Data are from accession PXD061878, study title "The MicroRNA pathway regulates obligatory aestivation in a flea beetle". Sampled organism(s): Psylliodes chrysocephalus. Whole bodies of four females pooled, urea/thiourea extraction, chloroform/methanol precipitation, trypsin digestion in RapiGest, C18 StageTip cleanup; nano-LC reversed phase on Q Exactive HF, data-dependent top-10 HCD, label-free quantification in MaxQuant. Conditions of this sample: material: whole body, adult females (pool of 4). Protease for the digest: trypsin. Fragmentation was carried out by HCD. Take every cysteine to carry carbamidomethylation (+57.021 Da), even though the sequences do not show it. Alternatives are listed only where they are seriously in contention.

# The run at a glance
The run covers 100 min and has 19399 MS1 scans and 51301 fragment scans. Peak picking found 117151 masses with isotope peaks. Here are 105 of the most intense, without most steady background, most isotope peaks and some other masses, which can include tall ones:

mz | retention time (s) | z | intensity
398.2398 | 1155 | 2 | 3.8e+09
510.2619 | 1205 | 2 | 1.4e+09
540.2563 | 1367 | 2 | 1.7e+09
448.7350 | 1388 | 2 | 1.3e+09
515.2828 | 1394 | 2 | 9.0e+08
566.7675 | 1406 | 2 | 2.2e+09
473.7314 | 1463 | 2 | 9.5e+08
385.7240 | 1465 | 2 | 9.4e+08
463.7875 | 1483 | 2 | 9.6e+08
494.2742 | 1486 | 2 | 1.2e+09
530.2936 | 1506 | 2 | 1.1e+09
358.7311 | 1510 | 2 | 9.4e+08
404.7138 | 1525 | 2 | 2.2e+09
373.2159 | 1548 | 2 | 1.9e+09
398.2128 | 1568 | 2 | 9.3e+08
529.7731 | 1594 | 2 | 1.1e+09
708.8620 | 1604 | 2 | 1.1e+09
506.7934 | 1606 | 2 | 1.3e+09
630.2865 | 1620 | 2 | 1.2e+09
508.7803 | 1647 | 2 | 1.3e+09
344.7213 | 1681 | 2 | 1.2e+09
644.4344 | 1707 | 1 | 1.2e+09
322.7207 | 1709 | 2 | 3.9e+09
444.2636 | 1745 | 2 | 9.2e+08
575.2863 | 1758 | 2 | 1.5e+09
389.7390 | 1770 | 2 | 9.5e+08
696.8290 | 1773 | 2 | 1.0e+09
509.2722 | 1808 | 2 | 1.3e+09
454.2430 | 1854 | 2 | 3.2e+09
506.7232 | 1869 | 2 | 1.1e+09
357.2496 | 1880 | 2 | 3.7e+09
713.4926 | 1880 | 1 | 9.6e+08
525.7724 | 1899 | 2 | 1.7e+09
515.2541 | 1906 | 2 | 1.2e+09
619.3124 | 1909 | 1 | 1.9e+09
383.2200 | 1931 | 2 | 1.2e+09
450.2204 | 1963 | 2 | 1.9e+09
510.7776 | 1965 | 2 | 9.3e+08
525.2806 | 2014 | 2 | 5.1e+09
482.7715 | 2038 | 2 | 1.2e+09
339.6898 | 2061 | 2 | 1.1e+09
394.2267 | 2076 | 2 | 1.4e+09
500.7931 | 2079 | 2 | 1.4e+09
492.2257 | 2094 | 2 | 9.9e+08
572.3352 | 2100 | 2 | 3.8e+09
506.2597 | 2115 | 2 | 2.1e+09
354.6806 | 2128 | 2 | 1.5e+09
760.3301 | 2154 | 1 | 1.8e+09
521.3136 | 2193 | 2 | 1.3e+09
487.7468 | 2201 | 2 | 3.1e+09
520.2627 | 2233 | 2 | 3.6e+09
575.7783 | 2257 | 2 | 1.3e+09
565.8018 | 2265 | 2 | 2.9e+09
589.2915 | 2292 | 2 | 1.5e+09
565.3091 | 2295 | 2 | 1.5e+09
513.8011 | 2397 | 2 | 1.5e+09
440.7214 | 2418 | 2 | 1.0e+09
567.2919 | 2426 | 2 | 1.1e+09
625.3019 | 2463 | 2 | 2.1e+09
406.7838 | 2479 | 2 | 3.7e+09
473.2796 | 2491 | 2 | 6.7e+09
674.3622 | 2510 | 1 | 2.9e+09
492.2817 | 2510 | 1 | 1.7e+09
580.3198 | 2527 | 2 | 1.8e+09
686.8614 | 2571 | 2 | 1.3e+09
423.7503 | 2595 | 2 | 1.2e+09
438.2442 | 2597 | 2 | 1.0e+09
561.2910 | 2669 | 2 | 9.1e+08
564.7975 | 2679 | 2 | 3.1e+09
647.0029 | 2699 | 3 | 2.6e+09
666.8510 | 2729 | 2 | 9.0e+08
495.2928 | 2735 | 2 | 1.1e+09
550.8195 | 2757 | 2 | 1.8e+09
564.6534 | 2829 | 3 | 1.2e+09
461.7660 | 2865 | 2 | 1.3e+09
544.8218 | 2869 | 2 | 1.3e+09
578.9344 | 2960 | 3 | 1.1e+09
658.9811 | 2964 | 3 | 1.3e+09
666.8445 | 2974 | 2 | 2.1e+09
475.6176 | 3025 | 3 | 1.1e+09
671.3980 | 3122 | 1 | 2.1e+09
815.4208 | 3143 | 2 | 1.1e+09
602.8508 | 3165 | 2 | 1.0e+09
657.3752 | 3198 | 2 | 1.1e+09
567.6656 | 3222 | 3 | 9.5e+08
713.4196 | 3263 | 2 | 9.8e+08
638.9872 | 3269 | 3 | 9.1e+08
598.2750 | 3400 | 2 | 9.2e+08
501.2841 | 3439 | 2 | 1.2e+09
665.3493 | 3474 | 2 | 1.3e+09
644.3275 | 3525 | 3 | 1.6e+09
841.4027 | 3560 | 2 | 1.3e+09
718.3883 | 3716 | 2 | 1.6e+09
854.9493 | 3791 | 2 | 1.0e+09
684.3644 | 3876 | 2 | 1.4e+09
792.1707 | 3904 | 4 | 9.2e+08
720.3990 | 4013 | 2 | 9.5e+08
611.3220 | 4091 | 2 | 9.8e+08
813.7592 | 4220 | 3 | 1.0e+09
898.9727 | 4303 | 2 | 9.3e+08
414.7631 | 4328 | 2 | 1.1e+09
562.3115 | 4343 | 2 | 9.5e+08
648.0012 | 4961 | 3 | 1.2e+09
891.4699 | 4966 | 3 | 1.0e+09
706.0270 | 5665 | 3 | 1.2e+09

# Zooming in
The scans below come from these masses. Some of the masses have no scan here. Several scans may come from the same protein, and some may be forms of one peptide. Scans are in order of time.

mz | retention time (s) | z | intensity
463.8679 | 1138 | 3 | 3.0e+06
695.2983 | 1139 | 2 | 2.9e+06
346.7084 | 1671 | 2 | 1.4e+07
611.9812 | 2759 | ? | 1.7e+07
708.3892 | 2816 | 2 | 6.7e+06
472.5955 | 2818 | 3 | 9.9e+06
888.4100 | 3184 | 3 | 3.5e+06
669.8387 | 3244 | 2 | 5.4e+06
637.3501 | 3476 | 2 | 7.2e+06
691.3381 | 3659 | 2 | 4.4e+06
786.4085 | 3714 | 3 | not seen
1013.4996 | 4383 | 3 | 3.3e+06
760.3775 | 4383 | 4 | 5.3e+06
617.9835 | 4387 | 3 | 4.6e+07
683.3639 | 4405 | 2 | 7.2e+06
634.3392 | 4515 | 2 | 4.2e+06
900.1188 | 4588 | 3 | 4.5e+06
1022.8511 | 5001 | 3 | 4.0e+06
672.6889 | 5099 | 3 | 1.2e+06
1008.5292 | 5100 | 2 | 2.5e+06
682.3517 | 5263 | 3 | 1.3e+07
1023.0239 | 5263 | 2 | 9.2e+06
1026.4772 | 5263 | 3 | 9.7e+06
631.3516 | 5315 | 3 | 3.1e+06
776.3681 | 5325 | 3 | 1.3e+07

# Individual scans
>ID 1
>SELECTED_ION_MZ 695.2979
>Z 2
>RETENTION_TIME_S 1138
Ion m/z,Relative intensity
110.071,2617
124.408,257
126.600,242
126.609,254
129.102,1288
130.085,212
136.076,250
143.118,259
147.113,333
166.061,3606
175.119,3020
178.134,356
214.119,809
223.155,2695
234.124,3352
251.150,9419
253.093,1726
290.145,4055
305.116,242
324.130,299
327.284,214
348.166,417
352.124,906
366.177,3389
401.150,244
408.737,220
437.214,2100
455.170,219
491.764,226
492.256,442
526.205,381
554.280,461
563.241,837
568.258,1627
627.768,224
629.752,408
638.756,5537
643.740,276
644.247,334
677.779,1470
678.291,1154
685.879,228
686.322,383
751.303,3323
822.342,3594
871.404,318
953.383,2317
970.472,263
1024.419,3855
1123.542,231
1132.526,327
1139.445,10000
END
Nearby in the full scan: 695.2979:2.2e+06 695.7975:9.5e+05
Suggested sequence: LHDAMAGMGTDDR
Posterior probability: 0.99
Protein: Annexin (PSYICH_LOCUS1596, A0A9P0CGE6)
Interpreted peaks:
110.071	imm. H
175.119	y1
223.155	a2
251.150	b2
253.093	HD internal
290.145	y2
324.130	HDA internal
348.166	b3-H2O
366.177	b3
437.214	b4
455.170	HDAM internal
563.241	y5
568.258	b5
629.752	y12-H2O++
638.756	y12++
751.303	y7
822.342	y8
953.383	y9
1024.419	y10
1139.445	y11

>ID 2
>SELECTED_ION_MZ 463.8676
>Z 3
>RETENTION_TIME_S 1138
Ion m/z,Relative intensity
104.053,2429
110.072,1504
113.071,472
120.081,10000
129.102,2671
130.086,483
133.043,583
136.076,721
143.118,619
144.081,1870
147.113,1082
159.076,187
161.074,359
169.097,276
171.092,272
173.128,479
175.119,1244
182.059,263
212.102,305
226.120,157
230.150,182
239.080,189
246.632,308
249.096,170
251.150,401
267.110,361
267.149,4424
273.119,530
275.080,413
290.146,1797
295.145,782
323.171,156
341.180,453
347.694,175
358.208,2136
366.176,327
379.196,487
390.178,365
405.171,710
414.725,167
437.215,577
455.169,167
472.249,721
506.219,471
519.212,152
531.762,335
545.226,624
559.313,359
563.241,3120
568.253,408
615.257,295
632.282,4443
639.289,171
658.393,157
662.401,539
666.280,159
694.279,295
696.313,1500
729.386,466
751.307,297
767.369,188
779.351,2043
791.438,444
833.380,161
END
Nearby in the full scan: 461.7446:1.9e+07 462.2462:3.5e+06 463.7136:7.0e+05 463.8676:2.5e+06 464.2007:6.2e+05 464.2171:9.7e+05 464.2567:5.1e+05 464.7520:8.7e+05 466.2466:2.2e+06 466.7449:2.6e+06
The same neutral mass as scan 1, at another charge and at about the same time. Recurring here: scan 1's b2, b3, b4, b5, y1, y2, y5 and y7.
Suggested sequence: LHDAMAGMGTDDR
Posterior probability: 0.99
Protein: Annexin (PSYICH_LOCUS1596, A0A9P0CGE6)
Interpreted peaks:
104.053	imm. M
110.072	imm. H
175.119	y1
251.150	b2
273.119	y2-NH3
290.146	y2
366.176	b3
405.171	y3
437.215	b4
455.169	HDAM internal
506.219	y4
545.226	y5-H2O
563.241	y5
568.253	b5
639.289	b6
694.279	y6
696.313	b7
751.307	y7
Probable co-eluting peptide: FFCNPNK (2+, m/z 463.72): y1 147.113, b2 295.145, y3 358.208, y4 472.249, y5 632.282, y6 779.351

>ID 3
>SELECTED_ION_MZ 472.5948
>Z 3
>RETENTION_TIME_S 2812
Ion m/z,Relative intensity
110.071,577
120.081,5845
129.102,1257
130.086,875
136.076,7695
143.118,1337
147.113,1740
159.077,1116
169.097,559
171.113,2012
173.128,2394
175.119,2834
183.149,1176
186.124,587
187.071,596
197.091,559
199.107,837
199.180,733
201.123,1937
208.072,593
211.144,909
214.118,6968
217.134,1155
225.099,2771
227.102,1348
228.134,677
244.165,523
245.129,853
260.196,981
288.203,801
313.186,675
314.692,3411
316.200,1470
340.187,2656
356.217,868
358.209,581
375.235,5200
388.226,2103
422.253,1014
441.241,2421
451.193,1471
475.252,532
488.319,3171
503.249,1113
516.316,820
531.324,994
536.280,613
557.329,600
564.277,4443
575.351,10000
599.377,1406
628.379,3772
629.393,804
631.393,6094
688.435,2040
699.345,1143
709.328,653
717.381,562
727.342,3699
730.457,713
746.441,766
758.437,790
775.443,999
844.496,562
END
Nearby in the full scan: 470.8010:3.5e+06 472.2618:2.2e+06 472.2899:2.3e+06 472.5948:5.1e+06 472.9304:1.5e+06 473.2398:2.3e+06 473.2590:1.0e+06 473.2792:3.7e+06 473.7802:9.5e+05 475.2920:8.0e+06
Suggested sequence: SHPELYLSLSLR as its M+1 isotope
Posterior probability: 0.99
Protein: DUF3668 domain-containing protein (PSYICH_LOCUS2046, A0A9P0G7S9)
Interpreted peaks:
110.071	imm. H
136.076	imm. Y
175.119	y1
225.099	b2
288.203	y2
340.187	PEL internal
358.209	y3-NH3
375.235	y3
451.193	b4
488.319	y4
503.249	PELY internal
536.280	a5
564.277	b5
575.351	y5
688.435	y6
699.345	a6
709.328	b6-H2O
727.342	b6

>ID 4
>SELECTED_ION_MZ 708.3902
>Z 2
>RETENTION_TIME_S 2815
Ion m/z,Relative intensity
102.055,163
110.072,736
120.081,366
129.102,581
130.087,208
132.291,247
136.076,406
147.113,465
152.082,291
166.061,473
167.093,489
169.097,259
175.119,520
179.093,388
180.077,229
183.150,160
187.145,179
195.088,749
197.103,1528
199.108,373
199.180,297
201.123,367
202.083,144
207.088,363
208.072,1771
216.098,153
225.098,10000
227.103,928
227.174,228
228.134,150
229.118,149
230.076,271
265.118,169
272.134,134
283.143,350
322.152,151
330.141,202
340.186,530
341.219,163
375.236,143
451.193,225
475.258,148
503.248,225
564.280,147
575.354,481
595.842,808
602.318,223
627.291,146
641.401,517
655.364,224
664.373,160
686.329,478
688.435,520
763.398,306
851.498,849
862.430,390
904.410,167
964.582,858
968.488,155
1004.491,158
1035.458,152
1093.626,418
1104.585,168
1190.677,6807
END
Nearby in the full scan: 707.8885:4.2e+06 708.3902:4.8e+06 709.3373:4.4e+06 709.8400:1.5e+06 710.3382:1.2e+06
Suggested sequence: SHPELYLSLSLR as its M+1 isotope
Posterior probability: 0.99
Protein: DUF3668 domain-containing protein (PSYICH_LOCUS2046, A0A9P0G7S9)
Interpreted peaks:
102.055	imm. E
110.072	imm. H
136.076	imm. Y
175.119	y1
197.103	a2
199.108	PE-CO internal
201.123	LS internal
207.088	b2-H2O
225.098	b2
227.103	PE internal
322.152	b3
340.186	PEL internal
375.236	y3
451.193	b4
503.248	PELY internal
564.280	b5
575.354	y5
595.842	y10++
655.364	y11-H2O++
664.373	y11++
688.435	y6
851.498	y7
964.582	y8
1093.626	y9
1190.677	y10

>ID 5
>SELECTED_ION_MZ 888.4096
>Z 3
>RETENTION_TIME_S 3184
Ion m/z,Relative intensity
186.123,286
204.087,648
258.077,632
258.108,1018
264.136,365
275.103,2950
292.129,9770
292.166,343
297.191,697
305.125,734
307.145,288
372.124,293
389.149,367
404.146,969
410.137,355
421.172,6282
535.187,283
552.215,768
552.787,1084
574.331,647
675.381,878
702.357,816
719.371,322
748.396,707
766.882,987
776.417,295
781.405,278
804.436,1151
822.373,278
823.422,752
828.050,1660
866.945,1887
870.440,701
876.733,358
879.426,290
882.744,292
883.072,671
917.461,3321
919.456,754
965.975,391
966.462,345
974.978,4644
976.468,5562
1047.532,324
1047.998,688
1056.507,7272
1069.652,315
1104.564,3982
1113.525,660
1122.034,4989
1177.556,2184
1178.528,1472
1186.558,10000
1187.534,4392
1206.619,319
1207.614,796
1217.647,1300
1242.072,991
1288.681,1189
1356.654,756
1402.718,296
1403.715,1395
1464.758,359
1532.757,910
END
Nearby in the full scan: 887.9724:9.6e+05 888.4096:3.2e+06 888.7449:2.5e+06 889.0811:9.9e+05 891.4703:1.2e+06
Suggested sequence: YQEMYDTSLEDAIKGDETGTLQR
Posterior probability: 0.99
Protein: Annexin (PSYICH_LOCUS1596, A0A9P0CGE6)
Interpreted peaks:
186.123	KG internal
258.108	QE internal
264.136	a2
275.103	b2-NH3
292.129	b2
389.149	QEM internal
404.146	b3-NH3
410.137	MYD internal
421.172	b3
535.187	b4-NH3
552.215	b4
552.787	y10++
574.331	y5
675.381	y6
702.357	y13++
766.882	y14++
823.422	y15++
866.945	y16++
882.744	prec-NH3+++
883.072	prec-NH3+++ isotope
917.461	y17++
919.456	y8
965.975	y18-H2O++
966.462	y18-NH3++
974.978	y18++
976.468	y9
1047.998	y19-NH3++
1056.507	y19++
1104.564	y10
1113.525	y20-NH3++
1122.034	y20++
1177.556	y21-H2O++
1186.558	y21++
1217.647	y11
1242.072	y22-NH3++
1288.681	y12
1403.715	y13
1532.757	y14

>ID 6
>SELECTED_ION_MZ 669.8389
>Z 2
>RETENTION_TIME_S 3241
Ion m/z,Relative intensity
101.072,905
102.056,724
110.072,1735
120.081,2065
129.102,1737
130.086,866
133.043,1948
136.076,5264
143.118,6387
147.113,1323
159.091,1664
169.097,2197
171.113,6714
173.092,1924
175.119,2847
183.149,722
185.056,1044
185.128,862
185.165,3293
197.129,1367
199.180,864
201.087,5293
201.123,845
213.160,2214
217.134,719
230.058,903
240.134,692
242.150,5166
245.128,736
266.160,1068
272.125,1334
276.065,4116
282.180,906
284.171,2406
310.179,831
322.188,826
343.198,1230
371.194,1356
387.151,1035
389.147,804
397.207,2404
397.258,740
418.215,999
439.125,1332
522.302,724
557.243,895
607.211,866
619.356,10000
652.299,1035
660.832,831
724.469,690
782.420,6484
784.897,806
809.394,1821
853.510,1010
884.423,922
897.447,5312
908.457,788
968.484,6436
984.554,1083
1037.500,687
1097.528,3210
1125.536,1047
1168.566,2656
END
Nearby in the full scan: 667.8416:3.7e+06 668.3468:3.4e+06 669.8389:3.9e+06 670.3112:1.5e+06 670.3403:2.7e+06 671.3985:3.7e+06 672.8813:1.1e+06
Suggested sequence: GLAEADYPSLFR
Posterior probability: 0.99
Protein: Lysosomal-associated transmembrane protein 4B (PSYICH_LOCUS2634, A0A9P0G8M5)
Interpreted peaks:
102.056	imm. E
120.081	imm. F
136.076	imm. Y
143.118	a2
171.113	b2
173.092	AE-CO internal
175.119	y1
185.128	LA internal
201.087	AE internal
201.123	SL internal
242.150	b3
272.125	AEA internal
322.188	y2
343.198	a4
371.194	b4
387.151	AEAD internal
522.302	y4
619.356	y5
660.832	prec-H2O++
782.420	y6
897.447	y7
968.484	y8
1097.528	y9
1168.566	y10

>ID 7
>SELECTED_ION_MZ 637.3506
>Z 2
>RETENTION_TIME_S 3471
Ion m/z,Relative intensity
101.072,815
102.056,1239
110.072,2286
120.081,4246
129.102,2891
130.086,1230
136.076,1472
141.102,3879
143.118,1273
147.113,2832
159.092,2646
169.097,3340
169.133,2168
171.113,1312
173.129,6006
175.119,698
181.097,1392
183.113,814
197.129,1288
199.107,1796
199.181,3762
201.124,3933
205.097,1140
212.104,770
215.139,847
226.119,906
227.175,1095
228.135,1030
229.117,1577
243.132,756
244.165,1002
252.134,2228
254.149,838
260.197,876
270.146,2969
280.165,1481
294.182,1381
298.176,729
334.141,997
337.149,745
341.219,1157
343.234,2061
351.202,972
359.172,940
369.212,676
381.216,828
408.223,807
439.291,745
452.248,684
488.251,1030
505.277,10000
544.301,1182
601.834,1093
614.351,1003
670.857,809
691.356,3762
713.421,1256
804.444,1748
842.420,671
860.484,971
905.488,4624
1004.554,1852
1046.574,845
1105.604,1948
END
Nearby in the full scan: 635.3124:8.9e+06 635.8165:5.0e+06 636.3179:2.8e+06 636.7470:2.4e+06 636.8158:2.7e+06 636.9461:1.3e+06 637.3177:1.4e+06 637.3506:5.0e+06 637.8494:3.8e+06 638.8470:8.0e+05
Suggested sequence: APTVTLWPNFK
Posterior probability: 0.99
Protein: Annexin (PSYICH_LOCUS1596, A0A9P0CGE6)
Interpreted peaks:
120.081	imm. F
129.102	y1-H2O
130.086	y1-NH3
141.102	a2
147.113	y1
159.092	imm. W
169.097	b2
171.113	PT-CO internal
173.129	TV-CO internal
181.097	PT-H2O internal
183.113	TV-H2O internal
197.129	TL-H2O internal
199.107	PT internal
201.124	TV internal
212.104	PN internal
215.139	TL internal
252.134	b3-H2O
270.146	b3
280.165	PTV-H2O internal
294.182	y2
298.176	PTV internal
341.219	a4
351.202	b4-H2O
359.172	PNF internal
369.212	b4
408.223	y3
452.248	b5-H2O
488.251	y4-NH3
505.277	y4
544.301	y9-H2O++
601.834	y10++
691.356	y5
804.444	y6
905.488	y7
1004.554	y8
1105.604	y9

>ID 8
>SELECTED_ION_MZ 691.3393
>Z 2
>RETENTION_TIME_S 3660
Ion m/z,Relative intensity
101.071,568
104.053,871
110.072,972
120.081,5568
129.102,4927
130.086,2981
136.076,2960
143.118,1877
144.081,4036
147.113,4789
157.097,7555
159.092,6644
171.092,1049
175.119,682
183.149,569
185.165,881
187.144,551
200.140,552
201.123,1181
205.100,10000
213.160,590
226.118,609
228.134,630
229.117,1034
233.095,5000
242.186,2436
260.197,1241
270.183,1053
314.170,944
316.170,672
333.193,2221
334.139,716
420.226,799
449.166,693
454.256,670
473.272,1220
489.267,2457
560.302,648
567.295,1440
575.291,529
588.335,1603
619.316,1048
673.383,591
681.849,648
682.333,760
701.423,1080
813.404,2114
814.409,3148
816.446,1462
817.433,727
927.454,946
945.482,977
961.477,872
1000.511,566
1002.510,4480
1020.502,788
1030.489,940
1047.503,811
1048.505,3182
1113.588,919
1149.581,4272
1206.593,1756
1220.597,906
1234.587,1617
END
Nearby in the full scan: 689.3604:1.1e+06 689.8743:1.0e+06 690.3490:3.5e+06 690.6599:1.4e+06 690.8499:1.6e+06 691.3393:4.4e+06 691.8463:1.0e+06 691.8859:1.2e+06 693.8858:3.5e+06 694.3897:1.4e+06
Suggested sequence: TMFGEDLVNDLK
Posterior probability: 0.99
Protein: Annexin (PSYICH_LOCUS1596, A0A9P0CGE6)
Interpreted peaks:
104.053	imm. M
120.081	imm. F
129.102	y1-H2O
130.086	y1-NH3
147.113	y1
205.100	a2
233.095	b2
242.186	y2-H2O
260.197	y2
334.139	FGE internal
449.166	FGED internal
489.267	y4
575.291	y10++
588.335	y5
682.333	prec-H2O++
701.423	y6
816.446	y7
945.482	y8
1002.510	y9
1149.581	y10

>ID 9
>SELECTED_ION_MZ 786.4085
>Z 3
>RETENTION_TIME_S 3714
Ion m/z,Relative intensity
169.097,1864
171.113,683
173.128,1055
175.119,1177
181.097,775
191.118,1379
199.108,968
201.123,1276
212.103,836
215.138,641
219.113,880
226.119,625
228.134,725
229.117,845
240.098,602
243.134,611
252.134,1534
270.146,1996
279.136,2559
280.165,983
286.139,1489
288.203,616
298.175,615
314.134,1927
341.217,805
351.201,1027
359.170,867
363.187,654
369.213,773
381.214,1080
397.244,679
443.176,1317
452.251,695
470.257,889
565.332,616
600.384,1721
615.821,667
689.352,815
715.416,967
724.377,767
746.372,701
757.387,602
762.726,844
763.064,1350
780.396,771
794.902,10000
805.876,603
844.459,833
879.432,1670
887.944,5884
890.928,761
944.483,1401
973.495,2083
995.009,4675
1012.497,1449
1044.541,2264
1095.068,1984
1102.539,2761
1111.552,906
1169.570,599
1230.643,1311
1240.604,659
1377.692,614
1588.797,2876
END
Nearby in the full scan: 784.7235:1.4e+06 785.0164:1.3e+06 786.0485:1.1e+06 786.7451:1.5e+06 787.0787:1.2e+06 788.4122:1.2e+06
Against scan 7, this peptide measures about 1083.52 Da heavier. Shared peaks include that scan's b2, b3 and b4. Shifted by that mass: that scan's y1 to 1230.643 (y10 here), y2 to 1377.692 (y11 here), y4 to 1588.797 (y13 here).
Suggested sequence: APTVTLWPNFKEEEDAQILR
Posterior probability: 0.99
Protein: Annexin (PSYICH_LOCUS1596, A0A9P0CGE6)
Interpreted peaks:
169.097	b2
171.113	PT-CO internal
173.128	TV-CO internal
175.119	y1
181.097	PT-H2O internal
199.108	PT internal
201.123	TV internal
212.103	PN internal
215.138	TL internal
252.134	b3-H2O
270.146	b3
280.165	PTV-H2O internal
288.203	y2
298.175	PTV internal
341.217	a4
351.201	b4-H2O
359.170	PNF internal
369.213	b4
452.251	b5-H2O
470.257	b5
565.332	b6-H2O
600.384	y5
615.821	y10++
689.352	y11++
715.416	y6
746.372	y12++
757.387	b13++
762.726	y19+++
763.064	y19+++ isotope
794.902	y13++
844.459	y7
879.432	b15++
887.944	y14++
944.483	y15++
973.495	y8
995.009	y16++
1044.541	y17++
1095.068	y18++
1102.539	y9
1230.643	y10
1377.692	y11
1588.797	y13

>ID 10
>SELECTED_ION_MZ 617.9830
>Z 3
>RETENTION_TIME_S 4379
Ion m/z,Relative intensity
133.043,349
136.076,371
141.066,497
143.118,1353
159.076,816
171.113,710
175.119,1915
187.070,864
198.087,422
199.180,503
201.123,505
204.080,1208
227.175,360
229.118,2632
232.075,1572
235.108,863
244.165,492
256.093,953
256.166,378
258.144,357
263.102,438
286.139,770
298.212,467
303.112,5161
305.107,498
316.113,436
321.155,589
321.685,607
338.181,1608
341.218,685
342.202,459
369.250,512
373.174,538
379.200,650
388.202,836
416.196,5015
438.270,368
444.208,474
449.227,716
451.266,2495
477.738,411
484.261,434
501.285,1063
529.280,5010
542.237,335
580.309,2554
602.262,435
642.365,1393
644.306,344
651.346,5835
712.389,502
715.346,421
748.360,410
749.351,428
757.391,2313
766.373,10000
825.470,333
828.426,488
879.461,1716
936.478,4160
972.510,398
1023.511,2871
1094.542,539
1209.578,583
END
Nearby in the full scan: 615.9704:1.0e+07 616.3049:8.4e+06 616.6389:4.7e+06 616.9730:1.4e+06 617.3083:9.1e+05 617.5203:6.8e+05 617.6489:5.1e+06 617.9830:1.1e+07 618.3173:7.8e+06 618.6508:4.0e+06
Suggested sequence: unknown

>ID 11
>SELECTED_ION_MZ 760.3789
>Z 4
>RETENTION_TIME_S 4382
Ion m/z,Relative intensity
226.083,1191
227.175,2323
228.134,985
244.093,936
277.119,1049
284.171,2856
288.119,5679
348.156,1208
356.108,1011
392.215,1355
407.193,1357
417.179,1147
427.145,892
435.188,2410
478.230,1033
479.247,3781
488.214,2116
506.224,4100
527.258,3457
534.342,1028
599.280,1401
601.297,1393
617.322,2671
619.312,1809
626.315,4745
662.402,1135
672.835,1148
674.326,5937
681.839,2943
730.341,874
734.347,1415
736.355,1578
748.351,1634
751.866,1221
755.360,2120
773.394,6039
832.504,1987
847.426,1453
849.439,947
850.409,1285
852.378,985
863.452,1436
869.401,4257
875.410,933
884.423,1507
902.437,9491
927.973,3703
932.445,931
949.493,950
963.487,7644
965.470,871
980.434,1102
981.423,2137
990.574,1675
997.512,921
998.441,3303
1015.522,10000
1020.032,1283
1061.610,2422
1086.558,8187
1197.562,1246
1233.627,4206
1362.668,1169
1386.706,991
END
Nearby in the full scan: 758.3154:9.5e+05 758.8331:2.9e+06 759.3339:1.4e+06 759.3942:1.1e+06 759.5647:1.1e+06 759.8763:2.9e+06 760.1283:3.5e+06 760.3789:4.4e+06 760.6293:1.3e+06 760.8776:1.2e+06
Suggested sequence: LIIDKYDSMIGHPIEEAIENEFSGSTK as its M+2 isotope
Posterior probability: 0.90
Protein: Annexin (PSYICH_LOCUS1596, A0A9P0CGE6)
Interpreted peaks:
227.175	b2
392.215	y4
407.193	DKY internal
479.247	y5
626.315	y6
755.360	y7
852.378	y8-NH3
863.452	b15++
869.401	y8
927.973	b16++
963.487	b17++
980.434	y9-H2O
981.423	y9-NH3
998.441	y9
1020.032	b18++
1386.706	b12

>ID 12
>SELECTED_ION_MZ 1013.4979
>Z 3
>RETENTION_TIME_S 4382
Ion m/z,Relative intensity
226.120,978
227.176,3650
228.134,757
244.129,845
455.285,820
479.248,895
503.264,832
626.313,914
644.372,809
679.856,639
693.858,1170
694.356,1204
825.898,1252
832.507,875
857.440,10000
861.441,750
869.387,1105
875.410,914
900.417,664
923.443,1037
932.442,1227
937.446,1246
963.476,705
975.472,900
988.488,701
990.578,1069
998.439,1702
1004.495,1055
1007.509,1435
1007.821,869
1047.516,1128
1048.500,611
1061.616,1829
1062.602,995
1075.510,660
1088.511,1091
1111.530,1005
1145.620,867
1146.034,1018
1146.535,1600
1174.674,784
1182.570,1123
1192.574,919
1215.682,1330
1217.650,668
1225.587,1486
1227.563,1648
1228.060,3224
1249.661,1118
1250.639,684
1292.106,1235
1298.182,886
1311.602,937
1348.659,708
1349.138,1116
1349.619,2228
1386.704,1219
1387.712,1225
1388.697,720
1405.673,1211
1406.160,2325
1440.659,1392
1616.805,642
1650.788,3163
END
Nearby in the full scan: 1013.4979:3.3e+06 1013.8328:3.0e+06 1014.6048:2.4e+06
Suggested sequence: LIIDKYDSMIGHPIEEAIENEFSGSTK as its M+2 isotope
Posterior probability: 0.99
Protein: Annexin (PSYICH_LOCUS1596, A0A9P0CGE6)
Interpreted peaks:
227.176	b2
455.285	b4
479.248	y5
626.313	y6
693.858	b12++
694.356	b12++ isotope
825.898	y15++
869.387	y8
937.446	y25+++
963.476	b17++
998.439	y9
1088.511	y20++
1111.530	y10
1146.034	y21++
1146.535	y21++ isotope
1182.570	y11
1227.563	y22++
1228.060	y22++ isotope
1249.661	b11
1311.602	y12
1349.138	y24++
1386.704	b12
1387.712	b12 isotope
1405.673	y25++
1440.659	y13
1650.788	y15

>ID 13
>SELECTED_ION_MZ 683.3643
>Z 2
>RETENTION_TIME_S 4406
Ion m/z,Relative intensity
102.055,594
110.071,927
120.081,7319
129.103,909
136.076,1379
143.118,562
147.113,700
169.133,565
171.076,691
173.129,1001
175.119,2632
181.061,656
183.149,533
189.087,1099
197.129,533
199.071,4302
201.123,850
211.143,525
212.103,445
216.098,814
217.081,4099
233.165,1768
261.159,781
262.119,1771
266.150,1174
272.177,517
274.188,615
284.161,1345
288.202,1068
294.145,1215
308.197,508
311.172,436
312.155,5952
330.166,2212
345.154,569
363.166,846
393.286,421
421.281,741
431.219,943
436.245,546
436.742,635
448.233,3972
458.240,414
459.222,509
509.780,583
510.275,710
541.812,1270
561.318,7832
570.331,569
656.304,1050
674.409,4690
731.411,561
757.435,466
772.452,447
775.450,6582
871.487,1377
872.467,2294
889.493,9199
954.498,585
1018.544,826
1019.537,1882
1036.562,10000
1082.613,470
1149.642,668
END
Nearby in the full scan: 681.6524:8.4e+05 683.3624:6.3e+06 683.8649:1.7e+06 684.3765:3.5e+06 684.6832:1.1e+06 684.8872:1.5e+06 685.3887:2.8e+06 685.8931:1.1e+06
Suggested sequence: ESIFNTILCIR
Posterior probability: 0.99
Protein: Annexin (PSYICH_LOCUS1596, A0A9P0CGE6)
Interpreted peaks:
102.055	a1
120.081	imm. F
173.129	SI-CO internal
175.119	y1
189.087	a2
199.071	b2-H2O
201.123	SI internal
216.098	NT internal
217.081	b2
233.165	IF-CO internal
261.159	IF internal
262.119	FN internal
288.202	y2
312.155	b3-H2O
330.166	b3
345.154	FNT-H2O internal
363.166	FNT internal
436.245	y7-H2O++
436.742	y7-NH3++
448.233	y3
459.222	b4-H2O
509.780	y8-H2O++
510.275	y8-NH3++
561.318	y4
757.435	y6-H2O
775.450	y6
871.487	y7-H2O
872.467	y7-NH3
889.493	y7
1018.544	y8-H2O
1019.537	y8-NH3
1036.562	y8
1149.642	y9

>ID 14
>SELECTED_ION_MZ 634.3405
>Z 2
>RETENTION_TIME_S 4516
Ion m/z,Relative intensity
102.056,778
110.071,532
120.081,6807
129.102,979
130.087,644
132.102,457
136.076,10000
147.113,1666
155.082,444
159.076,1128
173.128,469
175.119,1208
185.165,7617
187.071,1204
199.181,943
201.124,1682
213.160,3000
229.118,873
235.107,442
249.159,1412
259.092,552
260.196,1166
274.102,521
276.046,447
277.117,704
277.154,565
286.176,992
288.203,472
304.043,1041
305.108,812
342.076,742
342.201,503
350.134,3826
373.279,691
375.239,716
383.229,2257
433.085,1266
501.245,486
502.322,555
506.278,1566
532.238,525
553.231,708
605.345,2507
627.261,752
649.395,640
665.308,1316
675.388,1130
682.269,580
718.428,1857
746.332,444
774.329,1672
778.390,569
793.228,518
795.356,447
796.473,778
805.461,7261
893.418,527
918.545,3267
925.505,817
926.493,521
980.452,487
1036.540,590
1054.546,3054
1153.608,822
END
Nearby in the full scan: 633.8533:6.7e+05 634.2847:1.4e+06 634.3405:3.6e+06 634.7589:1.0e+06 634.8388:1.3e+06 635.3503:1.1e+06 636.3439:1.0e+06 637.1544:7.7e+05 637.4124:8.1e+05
Suggested sequence: DAYLSLVMSIR
Posterior probability: 0.99
Protein: Annexin (PSYICH_LOCUS1596, A0A9P0CGE6)
Interpreted peaks:
136.076	imm. Y
159.076	a2
175.119	y1
187.071	b2
288.203	y2
350.134	b3
375.239	y3
506.278	y4
532.238	b5-H2O
605.345	y5
718.428	y6
805.461	y7
918.545	y8

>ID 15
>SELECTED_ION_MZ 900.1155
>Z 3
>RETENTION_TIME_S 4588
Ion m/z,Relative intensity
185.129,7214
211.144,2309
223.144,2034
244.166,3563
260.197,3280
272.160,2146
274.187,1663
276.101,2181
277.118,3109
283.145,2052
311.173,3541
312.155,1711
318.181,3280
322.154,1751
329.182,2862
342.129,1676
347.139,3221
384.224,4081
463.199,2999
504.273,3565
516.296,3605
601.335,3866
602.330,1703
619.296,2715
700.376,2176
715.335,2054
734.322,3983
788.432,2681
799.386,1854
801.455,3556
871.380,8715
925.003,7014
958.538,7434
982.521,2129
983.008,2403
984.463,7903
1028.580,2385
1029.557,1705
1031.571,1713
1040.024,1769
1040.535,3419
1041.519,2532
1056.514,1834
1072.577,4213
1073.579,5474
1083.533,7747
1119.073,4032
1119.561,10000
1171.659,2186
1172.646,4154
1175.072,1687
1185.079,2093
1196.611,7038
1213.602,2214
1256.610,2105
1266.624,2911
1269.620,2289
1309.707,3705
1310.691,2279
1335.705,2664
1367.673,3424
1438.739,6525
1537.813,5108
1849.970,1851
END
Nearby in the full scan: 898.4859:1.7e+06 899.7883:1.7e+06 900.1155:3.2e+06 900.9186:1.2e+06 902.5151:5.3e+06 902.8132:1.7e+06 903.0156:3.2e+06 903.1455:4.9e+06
Suggested sequence: AISGMGTDDPTLVEILVIHDDDEIK as its M+2 isotope
Posterior probability: 0.99
Protein: Annexin (PSYICH_LOCUS1596, A0A9P0CGE6)
Interpreted peaks:
185.129	b2
244.166	a3
260.197	y2
272.160	b3
276.101	SGM internal
311.173	b4-H2O
329.182	b4
347.139	GMGT internal
504.273	y4
619.296	y5
734.322	y6
871.380	y7
925.003	y16++
982.521	y17++
984.463	y8
1040.024	y18++
1083.533	y9
1119.073	y20++
1196.611	y10
1256.610	y23++
1266.624	b24-H2O++
1309.707	y11
1438.739	y12
1537.813	y13

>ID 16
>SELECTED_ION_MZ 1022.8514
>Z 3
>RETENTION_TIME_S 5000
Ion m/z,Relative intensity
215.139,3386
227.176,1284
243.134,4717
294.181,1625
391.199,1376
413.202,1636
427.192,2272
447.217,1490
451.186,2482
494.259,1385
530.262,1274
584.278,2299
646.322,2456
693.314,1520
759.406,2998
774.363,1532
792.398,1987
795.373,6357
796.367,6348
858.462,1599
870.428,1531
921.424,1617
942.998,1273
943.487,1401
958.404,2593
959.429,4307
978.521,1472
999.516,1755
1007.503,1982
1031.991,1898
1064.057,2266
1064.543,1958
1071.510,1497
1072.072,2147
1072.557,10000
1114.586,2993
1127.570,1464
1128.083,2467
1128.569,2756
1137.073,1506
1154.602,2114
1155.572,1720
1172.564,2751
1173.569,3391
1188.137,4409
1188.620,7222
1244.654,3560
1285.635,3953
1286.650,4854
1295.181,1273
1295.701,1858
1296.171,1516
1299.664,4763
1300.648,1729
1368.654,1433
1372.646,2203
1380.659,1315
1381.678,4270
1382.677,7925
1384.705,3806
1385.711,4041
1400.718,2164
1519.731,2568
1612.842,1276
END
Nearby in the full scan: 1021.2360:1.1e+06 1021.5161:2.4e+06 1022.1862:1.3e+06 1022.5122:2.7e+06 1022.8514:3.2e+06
Suggested sequence: AGSCTTIFTEISNVVQHEISLNNLYVR as its M+1 isotope
Posterior probability: 0.90
Protein: DUF3668 domain-containing protein (PSYICH_LOCUS2046, A0A9P0G7S9)
Interpreted peaks:
921.424	b9-H2O
942.998	y16++
978.521	y8
1064.057	y18++
1114.586	y19++
1244.654	y21++
1286.650	y22-NH3++
1295.181	y22++

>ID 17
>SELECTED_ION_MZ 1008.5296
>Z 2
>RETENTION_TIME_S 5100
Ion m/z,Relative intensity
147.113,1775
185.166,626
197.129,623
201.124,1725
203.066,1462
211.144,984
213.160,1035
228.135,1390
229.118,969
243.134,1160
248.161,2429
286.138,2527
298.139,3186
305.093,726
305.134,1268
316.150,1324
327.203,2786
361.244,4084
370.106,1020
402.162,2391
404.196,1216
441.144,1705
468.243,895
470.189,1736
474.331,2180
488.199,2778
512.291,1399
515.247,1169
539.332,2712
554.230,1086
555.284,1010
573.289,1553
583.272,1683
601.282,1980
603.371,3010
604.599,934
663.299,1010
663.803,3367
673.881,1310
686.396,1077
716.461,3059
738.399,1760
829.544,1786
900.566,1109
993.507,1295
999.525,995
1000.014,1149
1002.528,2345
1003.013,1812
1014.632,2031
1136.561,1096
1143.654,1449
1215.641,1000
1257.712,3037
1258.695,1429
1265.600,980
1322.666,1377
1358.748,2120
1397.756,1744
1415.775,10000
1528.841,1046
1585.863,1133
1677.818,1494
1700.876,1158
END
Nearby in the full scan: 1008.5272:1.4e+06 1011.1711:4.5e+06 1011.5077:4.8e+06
Suggested sequence: DSLDGLGTNENAIIEILTK
Posterior probability: 0.99
Protein: Annexin (PSYICH_LOCUS1596, A0A9P0CGE6)
Interpreted peaks:
147.113	y1
201.124	SL internal
203.066	b2
228.135	GLG internal
229.118	LD internal
243.134	IE internal
248.161	y2
286.138	LDG internal
298.139	b3-H2O
316.150	b3
361.244	y3
402.162	GTNE internal
470.189	b5-H2O
474.331	y4
488.199	b5
573.289	a6
583.272	b6-H2O
601.282	b6
603.371	y5
716.461	y6
829.544	y7
900.566	y8
999.525	prec-H2O++
1000.014	prec-NH3++
1014.632	y9
1143.654	y10
1257.712	y11
1358.748	y12
1397.756	y13-H2O
1415.775	y13
1528.841	y14
1585.863	y15
1700.876	y16

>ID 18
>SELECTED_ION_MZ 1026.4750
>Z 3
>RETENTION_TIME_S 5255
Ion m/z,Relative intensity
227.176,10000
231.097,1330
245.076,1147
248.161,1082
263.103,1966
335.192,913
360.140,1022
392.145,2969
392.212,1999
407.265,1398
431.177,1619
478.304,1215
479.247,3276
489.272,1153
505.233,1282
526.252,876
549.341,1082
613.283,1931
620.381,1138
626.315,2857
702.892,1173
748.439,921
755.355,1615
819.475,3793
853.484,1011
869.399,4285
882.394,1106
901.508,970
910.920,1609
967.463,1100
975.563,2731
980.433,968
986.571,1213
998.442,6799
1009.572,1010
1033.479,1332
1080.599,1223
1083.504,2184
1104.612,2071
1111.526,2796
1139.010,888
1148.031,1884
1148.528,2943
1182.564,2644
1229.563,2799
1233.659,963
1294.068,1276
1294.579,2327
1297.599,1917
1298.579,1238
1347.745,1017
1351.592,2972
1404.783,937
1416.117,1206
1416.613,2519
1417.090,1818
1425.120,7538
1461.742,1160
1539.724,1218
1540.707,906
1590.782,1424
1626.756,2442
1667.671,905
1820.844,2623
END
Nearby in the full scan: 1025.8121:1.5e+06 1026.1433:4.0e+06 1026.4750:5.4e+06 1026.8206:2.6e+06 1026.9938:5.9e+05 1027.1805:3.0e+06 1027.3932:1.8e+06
Suggested sequence: LIFDEYETMIGHSIEDAIENEFSGSTK as its M+2 isotope
Posterior probability: 0.99
Protein: Annexin (PSYICH_LOCUS1596, A0A9P0CGE6)
Interpreted peaks:
227.176	b2
231.097	ET internal
245.076	DE internal
248.161	y2
263.103	FD internal
335.192	y3
392.145	FDE internal
392.212	y4
479.247	y5
489.272	b4
505.233	IFDE internal
626.315	y6
755.355	y7
869.399	y8
882.394	y16++
910.920	y17++
967.463	y18++
980.433	y9-H2O
998.442	y9
1083.504	y20++
1111.526	y10
1139.010	y21-H2O++
1148.031	y21++
1148.528	y21++ isotope
1182.564	y11
1229.563	y22++
1294.068	y23++
1294.579	y23++ isotope
1297.599	y12
1351.592	y24++
1416.117	y25-H2O++
1416.613	y25-NH3++
1425.120	y25++
1539.724	y14
1626.756	y15
1820.844	y17

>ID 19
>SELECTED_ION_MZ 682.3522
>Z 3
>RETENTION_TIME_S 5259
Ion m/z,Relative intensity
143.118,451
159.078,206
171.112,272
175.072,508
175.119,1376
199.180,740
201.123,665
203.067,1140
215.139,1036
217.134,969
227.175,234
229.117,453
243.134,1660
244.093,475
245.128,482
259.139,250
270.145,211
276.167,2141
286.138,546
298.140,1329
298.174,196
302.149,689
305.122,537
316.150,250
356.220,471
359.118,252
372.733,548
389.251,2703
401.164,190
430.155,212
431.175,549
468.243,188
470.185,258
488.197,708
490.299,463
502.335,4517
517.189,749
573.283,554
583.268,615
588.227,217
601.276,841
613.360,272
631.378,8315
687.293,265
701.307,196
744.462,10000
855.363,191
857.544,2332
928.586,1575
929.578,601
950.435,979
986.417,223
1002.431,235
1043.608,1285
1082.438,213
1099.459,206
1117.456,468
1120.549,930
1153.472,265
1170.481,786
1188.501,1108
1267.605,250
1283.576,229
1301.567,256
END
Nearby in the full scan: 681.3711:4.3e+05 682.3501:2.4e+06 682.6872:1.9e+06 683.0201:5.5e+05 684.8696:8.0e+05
Suggested sequence: no peptide assigned

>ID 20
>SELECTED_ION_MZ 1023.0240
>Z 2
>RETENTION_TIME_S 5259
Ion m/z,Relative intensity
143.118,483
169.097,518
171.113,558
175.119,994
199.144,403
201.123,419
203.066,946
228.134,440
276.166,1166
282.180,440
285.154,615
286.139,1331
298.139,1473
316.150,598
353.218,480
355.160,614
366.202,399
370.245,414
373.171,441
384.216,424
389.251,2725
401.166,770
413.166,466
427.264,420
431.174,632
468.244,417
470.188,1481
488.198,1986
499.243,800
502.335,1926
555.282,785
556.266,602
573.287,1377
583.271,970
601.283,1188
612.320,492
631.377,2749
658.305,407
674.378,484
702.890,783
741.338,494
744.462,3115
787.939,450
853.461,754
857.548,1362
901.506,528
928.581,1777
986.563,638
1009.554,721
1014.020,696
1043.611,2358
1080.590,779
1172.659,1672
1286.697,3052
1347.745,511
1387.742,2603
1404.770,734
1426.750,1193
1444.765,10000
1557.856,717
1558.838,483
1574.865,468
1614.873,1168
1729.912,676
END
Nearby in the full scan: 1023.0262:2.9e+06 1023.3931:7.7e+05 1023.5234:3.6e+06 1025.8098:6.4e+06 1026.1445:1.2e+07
Suggested sequence: unknown

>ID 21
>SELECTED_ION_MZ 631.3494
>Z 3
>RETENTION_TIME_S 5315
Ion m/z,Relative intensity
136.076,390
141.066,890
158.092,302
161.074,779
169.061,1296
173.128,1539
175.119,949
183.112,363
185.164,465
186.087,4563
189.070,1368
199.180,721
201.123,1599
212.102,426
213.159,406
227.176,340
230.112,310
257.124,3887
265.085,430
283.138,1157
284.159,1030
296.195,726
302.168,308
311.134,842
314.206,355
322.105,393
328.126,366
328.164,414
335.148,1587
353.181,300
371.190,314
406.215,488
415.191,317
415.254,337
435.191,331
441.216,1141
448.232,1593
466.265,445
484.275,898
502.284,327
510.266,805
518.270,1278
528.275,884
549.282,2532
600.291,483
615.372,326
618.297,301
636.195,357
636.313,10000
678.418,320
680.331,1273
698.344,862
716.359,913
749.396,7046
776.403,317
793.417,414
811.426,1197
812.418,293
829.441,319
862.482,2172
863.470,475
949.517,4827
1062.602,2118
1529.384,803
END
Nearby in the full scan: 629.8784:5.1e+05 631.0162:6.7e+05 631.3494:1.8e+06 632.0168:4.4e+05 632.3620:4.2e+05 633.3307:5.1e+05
Suggested sequence: ANAASISTIISLLSTLCR as its M+1 isotope
Posterior probability: 0.99
Protein: E3 ubiquitin-protein ligase (PSYICH_LOCUS14723, A0A9P0DCE8)
Interpreted peaks:
158.092	a2
169.061	b2-NH3
173.128	SI-CO internal
175.119	y1
183.112	SI-H2O internal
186.087	b2
199.180	II-CO internal
201.123	SI internal
212.102	AAS-H2O internal
227.176	II internal
230.112	AAS internal
257.124	b3
296.195	IIS-H2O internal
311.134	b4-NH3
314.206	IIS internal
328.164	b4
335.148	y2
415.191	b5
415.254	ISTI internal
448.232	y3
510.266	b6-H2O
528.275	b6
549.282	y4
618.297	y5-H2O
636.313	y5
698.344	b8-H2O
716.359	b8
749.396	y6
811.426	b9-H2O
812.418	b9-NH3
829.441	b9
862.482	y7
949.517	y8
1062.602	y9

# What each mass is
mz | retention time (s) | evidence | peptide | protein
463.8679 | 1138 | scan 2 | LHDAMAGMGTDDR | Annexin (A0A9P0CGE6)
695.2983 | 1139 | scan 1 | LHDAMAGMGTDDR | Annexin (A0A9P0CGE6)
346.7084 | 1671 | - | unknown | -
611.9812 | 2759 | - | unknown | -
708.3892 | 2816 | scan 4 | SHPELYLSLSLR as its M+1 isotope | DUF3668 domain-containing protein (A0A9P0G7S9)
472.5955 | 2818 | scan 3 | SHPELYLSLSLR as its M+1 isotope | DUF3668 domain-containing protein (A0A9P0G7S9)
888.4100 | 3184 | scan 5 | YQEMYDTSLEDAIKGDETGTLQR | Annexin (A0A9P0CGE6)
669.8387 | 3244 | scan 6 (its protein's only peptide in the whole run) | GLAEADYPSLFR | Lysosomal-associated transmembrane protein 4B (A0A9P0G8M5) (rests on one peptide)
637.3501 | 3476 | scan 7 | APTVTLWPNFK | Annexin (A0A9P0CGE6)
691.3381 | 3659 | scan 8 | TMFGEDLVNDLK | Annexin (A0A9P0CGE6)
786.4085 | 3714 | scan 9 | APTVTLWPNFKEEEDAQILR | Annexin (A0A9P0CGE6)
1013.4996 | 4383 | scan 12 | LIIDKYDSMIGHPIEEAIENEFSGSTK as its M+2 isotope | Annexin (A0A9P0CGE6)
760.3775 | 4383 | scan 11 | LIIDKYDSMIGHPIEEAIENEFSGSTK as its M+2 isotope | Annexin (A0A9P0CGE6)
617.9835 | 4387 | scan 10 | unknown | -
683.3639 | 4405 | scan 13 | ESIFNTILCIR | Annexin (A0A9P0CGE6)
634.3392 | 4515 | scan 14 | DAYLSLVMSIR | Annexin (A0A9P0CGE6)
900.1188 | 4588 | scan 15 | AISGMGTDDPTLVEILVIHDDDEIK as its M+2 isotope | Annexin (A0A9P0CGE6)
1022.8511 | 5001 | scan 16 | AGSCTTIFTEISNVVQHEISLNNLYVR as its M+1 isotope | DUF3668 domain-containing protein (A0A9P0G7S9)
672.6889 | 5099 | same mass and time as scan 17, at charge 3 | DSLDGLGTNENAIIEILTK | Annexin (A0A9P0CGE6)
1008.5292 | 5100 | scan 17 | DSLDGLGTNENAIIEILTK | Annexin (A0A9P0CGE6)
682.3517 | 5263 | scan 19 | unknown | -
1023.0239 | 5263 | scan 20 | unknown | -
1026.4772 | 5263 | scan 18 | LIFDEYETMIGHSIEDAIENEFSGSTK as its M+2 isotope | Annexin (A0A9P0CGE6)
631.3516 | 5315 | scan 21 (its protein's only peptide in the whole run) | ANAASISTIISLLSTLCR as its M+1 isotope | E3 ubiquitin-protein ligase (A0A9P0DCE8) (rests on one peptide)
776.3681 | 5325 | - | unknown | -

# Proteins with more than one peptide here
- Scans 1, 2, 5, 7, 8, 9, 11, 12, 13, 14, 15, 17 and 18: 11 peptides of Annexin (PSYICH_LOCUS1596, A0A9P0CGE6). These scans cover residues 2-40, 55-66, 187-197, 204-230, 390-414, 420-442, 499-536 and 546-558 of its 608 residues.
- Scans 3, 4 and 16: 2 peptides of DUF3668 domain-containing protein (PSYICH_LOCUS2046, A0A9P0G7S9). These scans cover residues 130-141 and 472-498 of its 829 residues.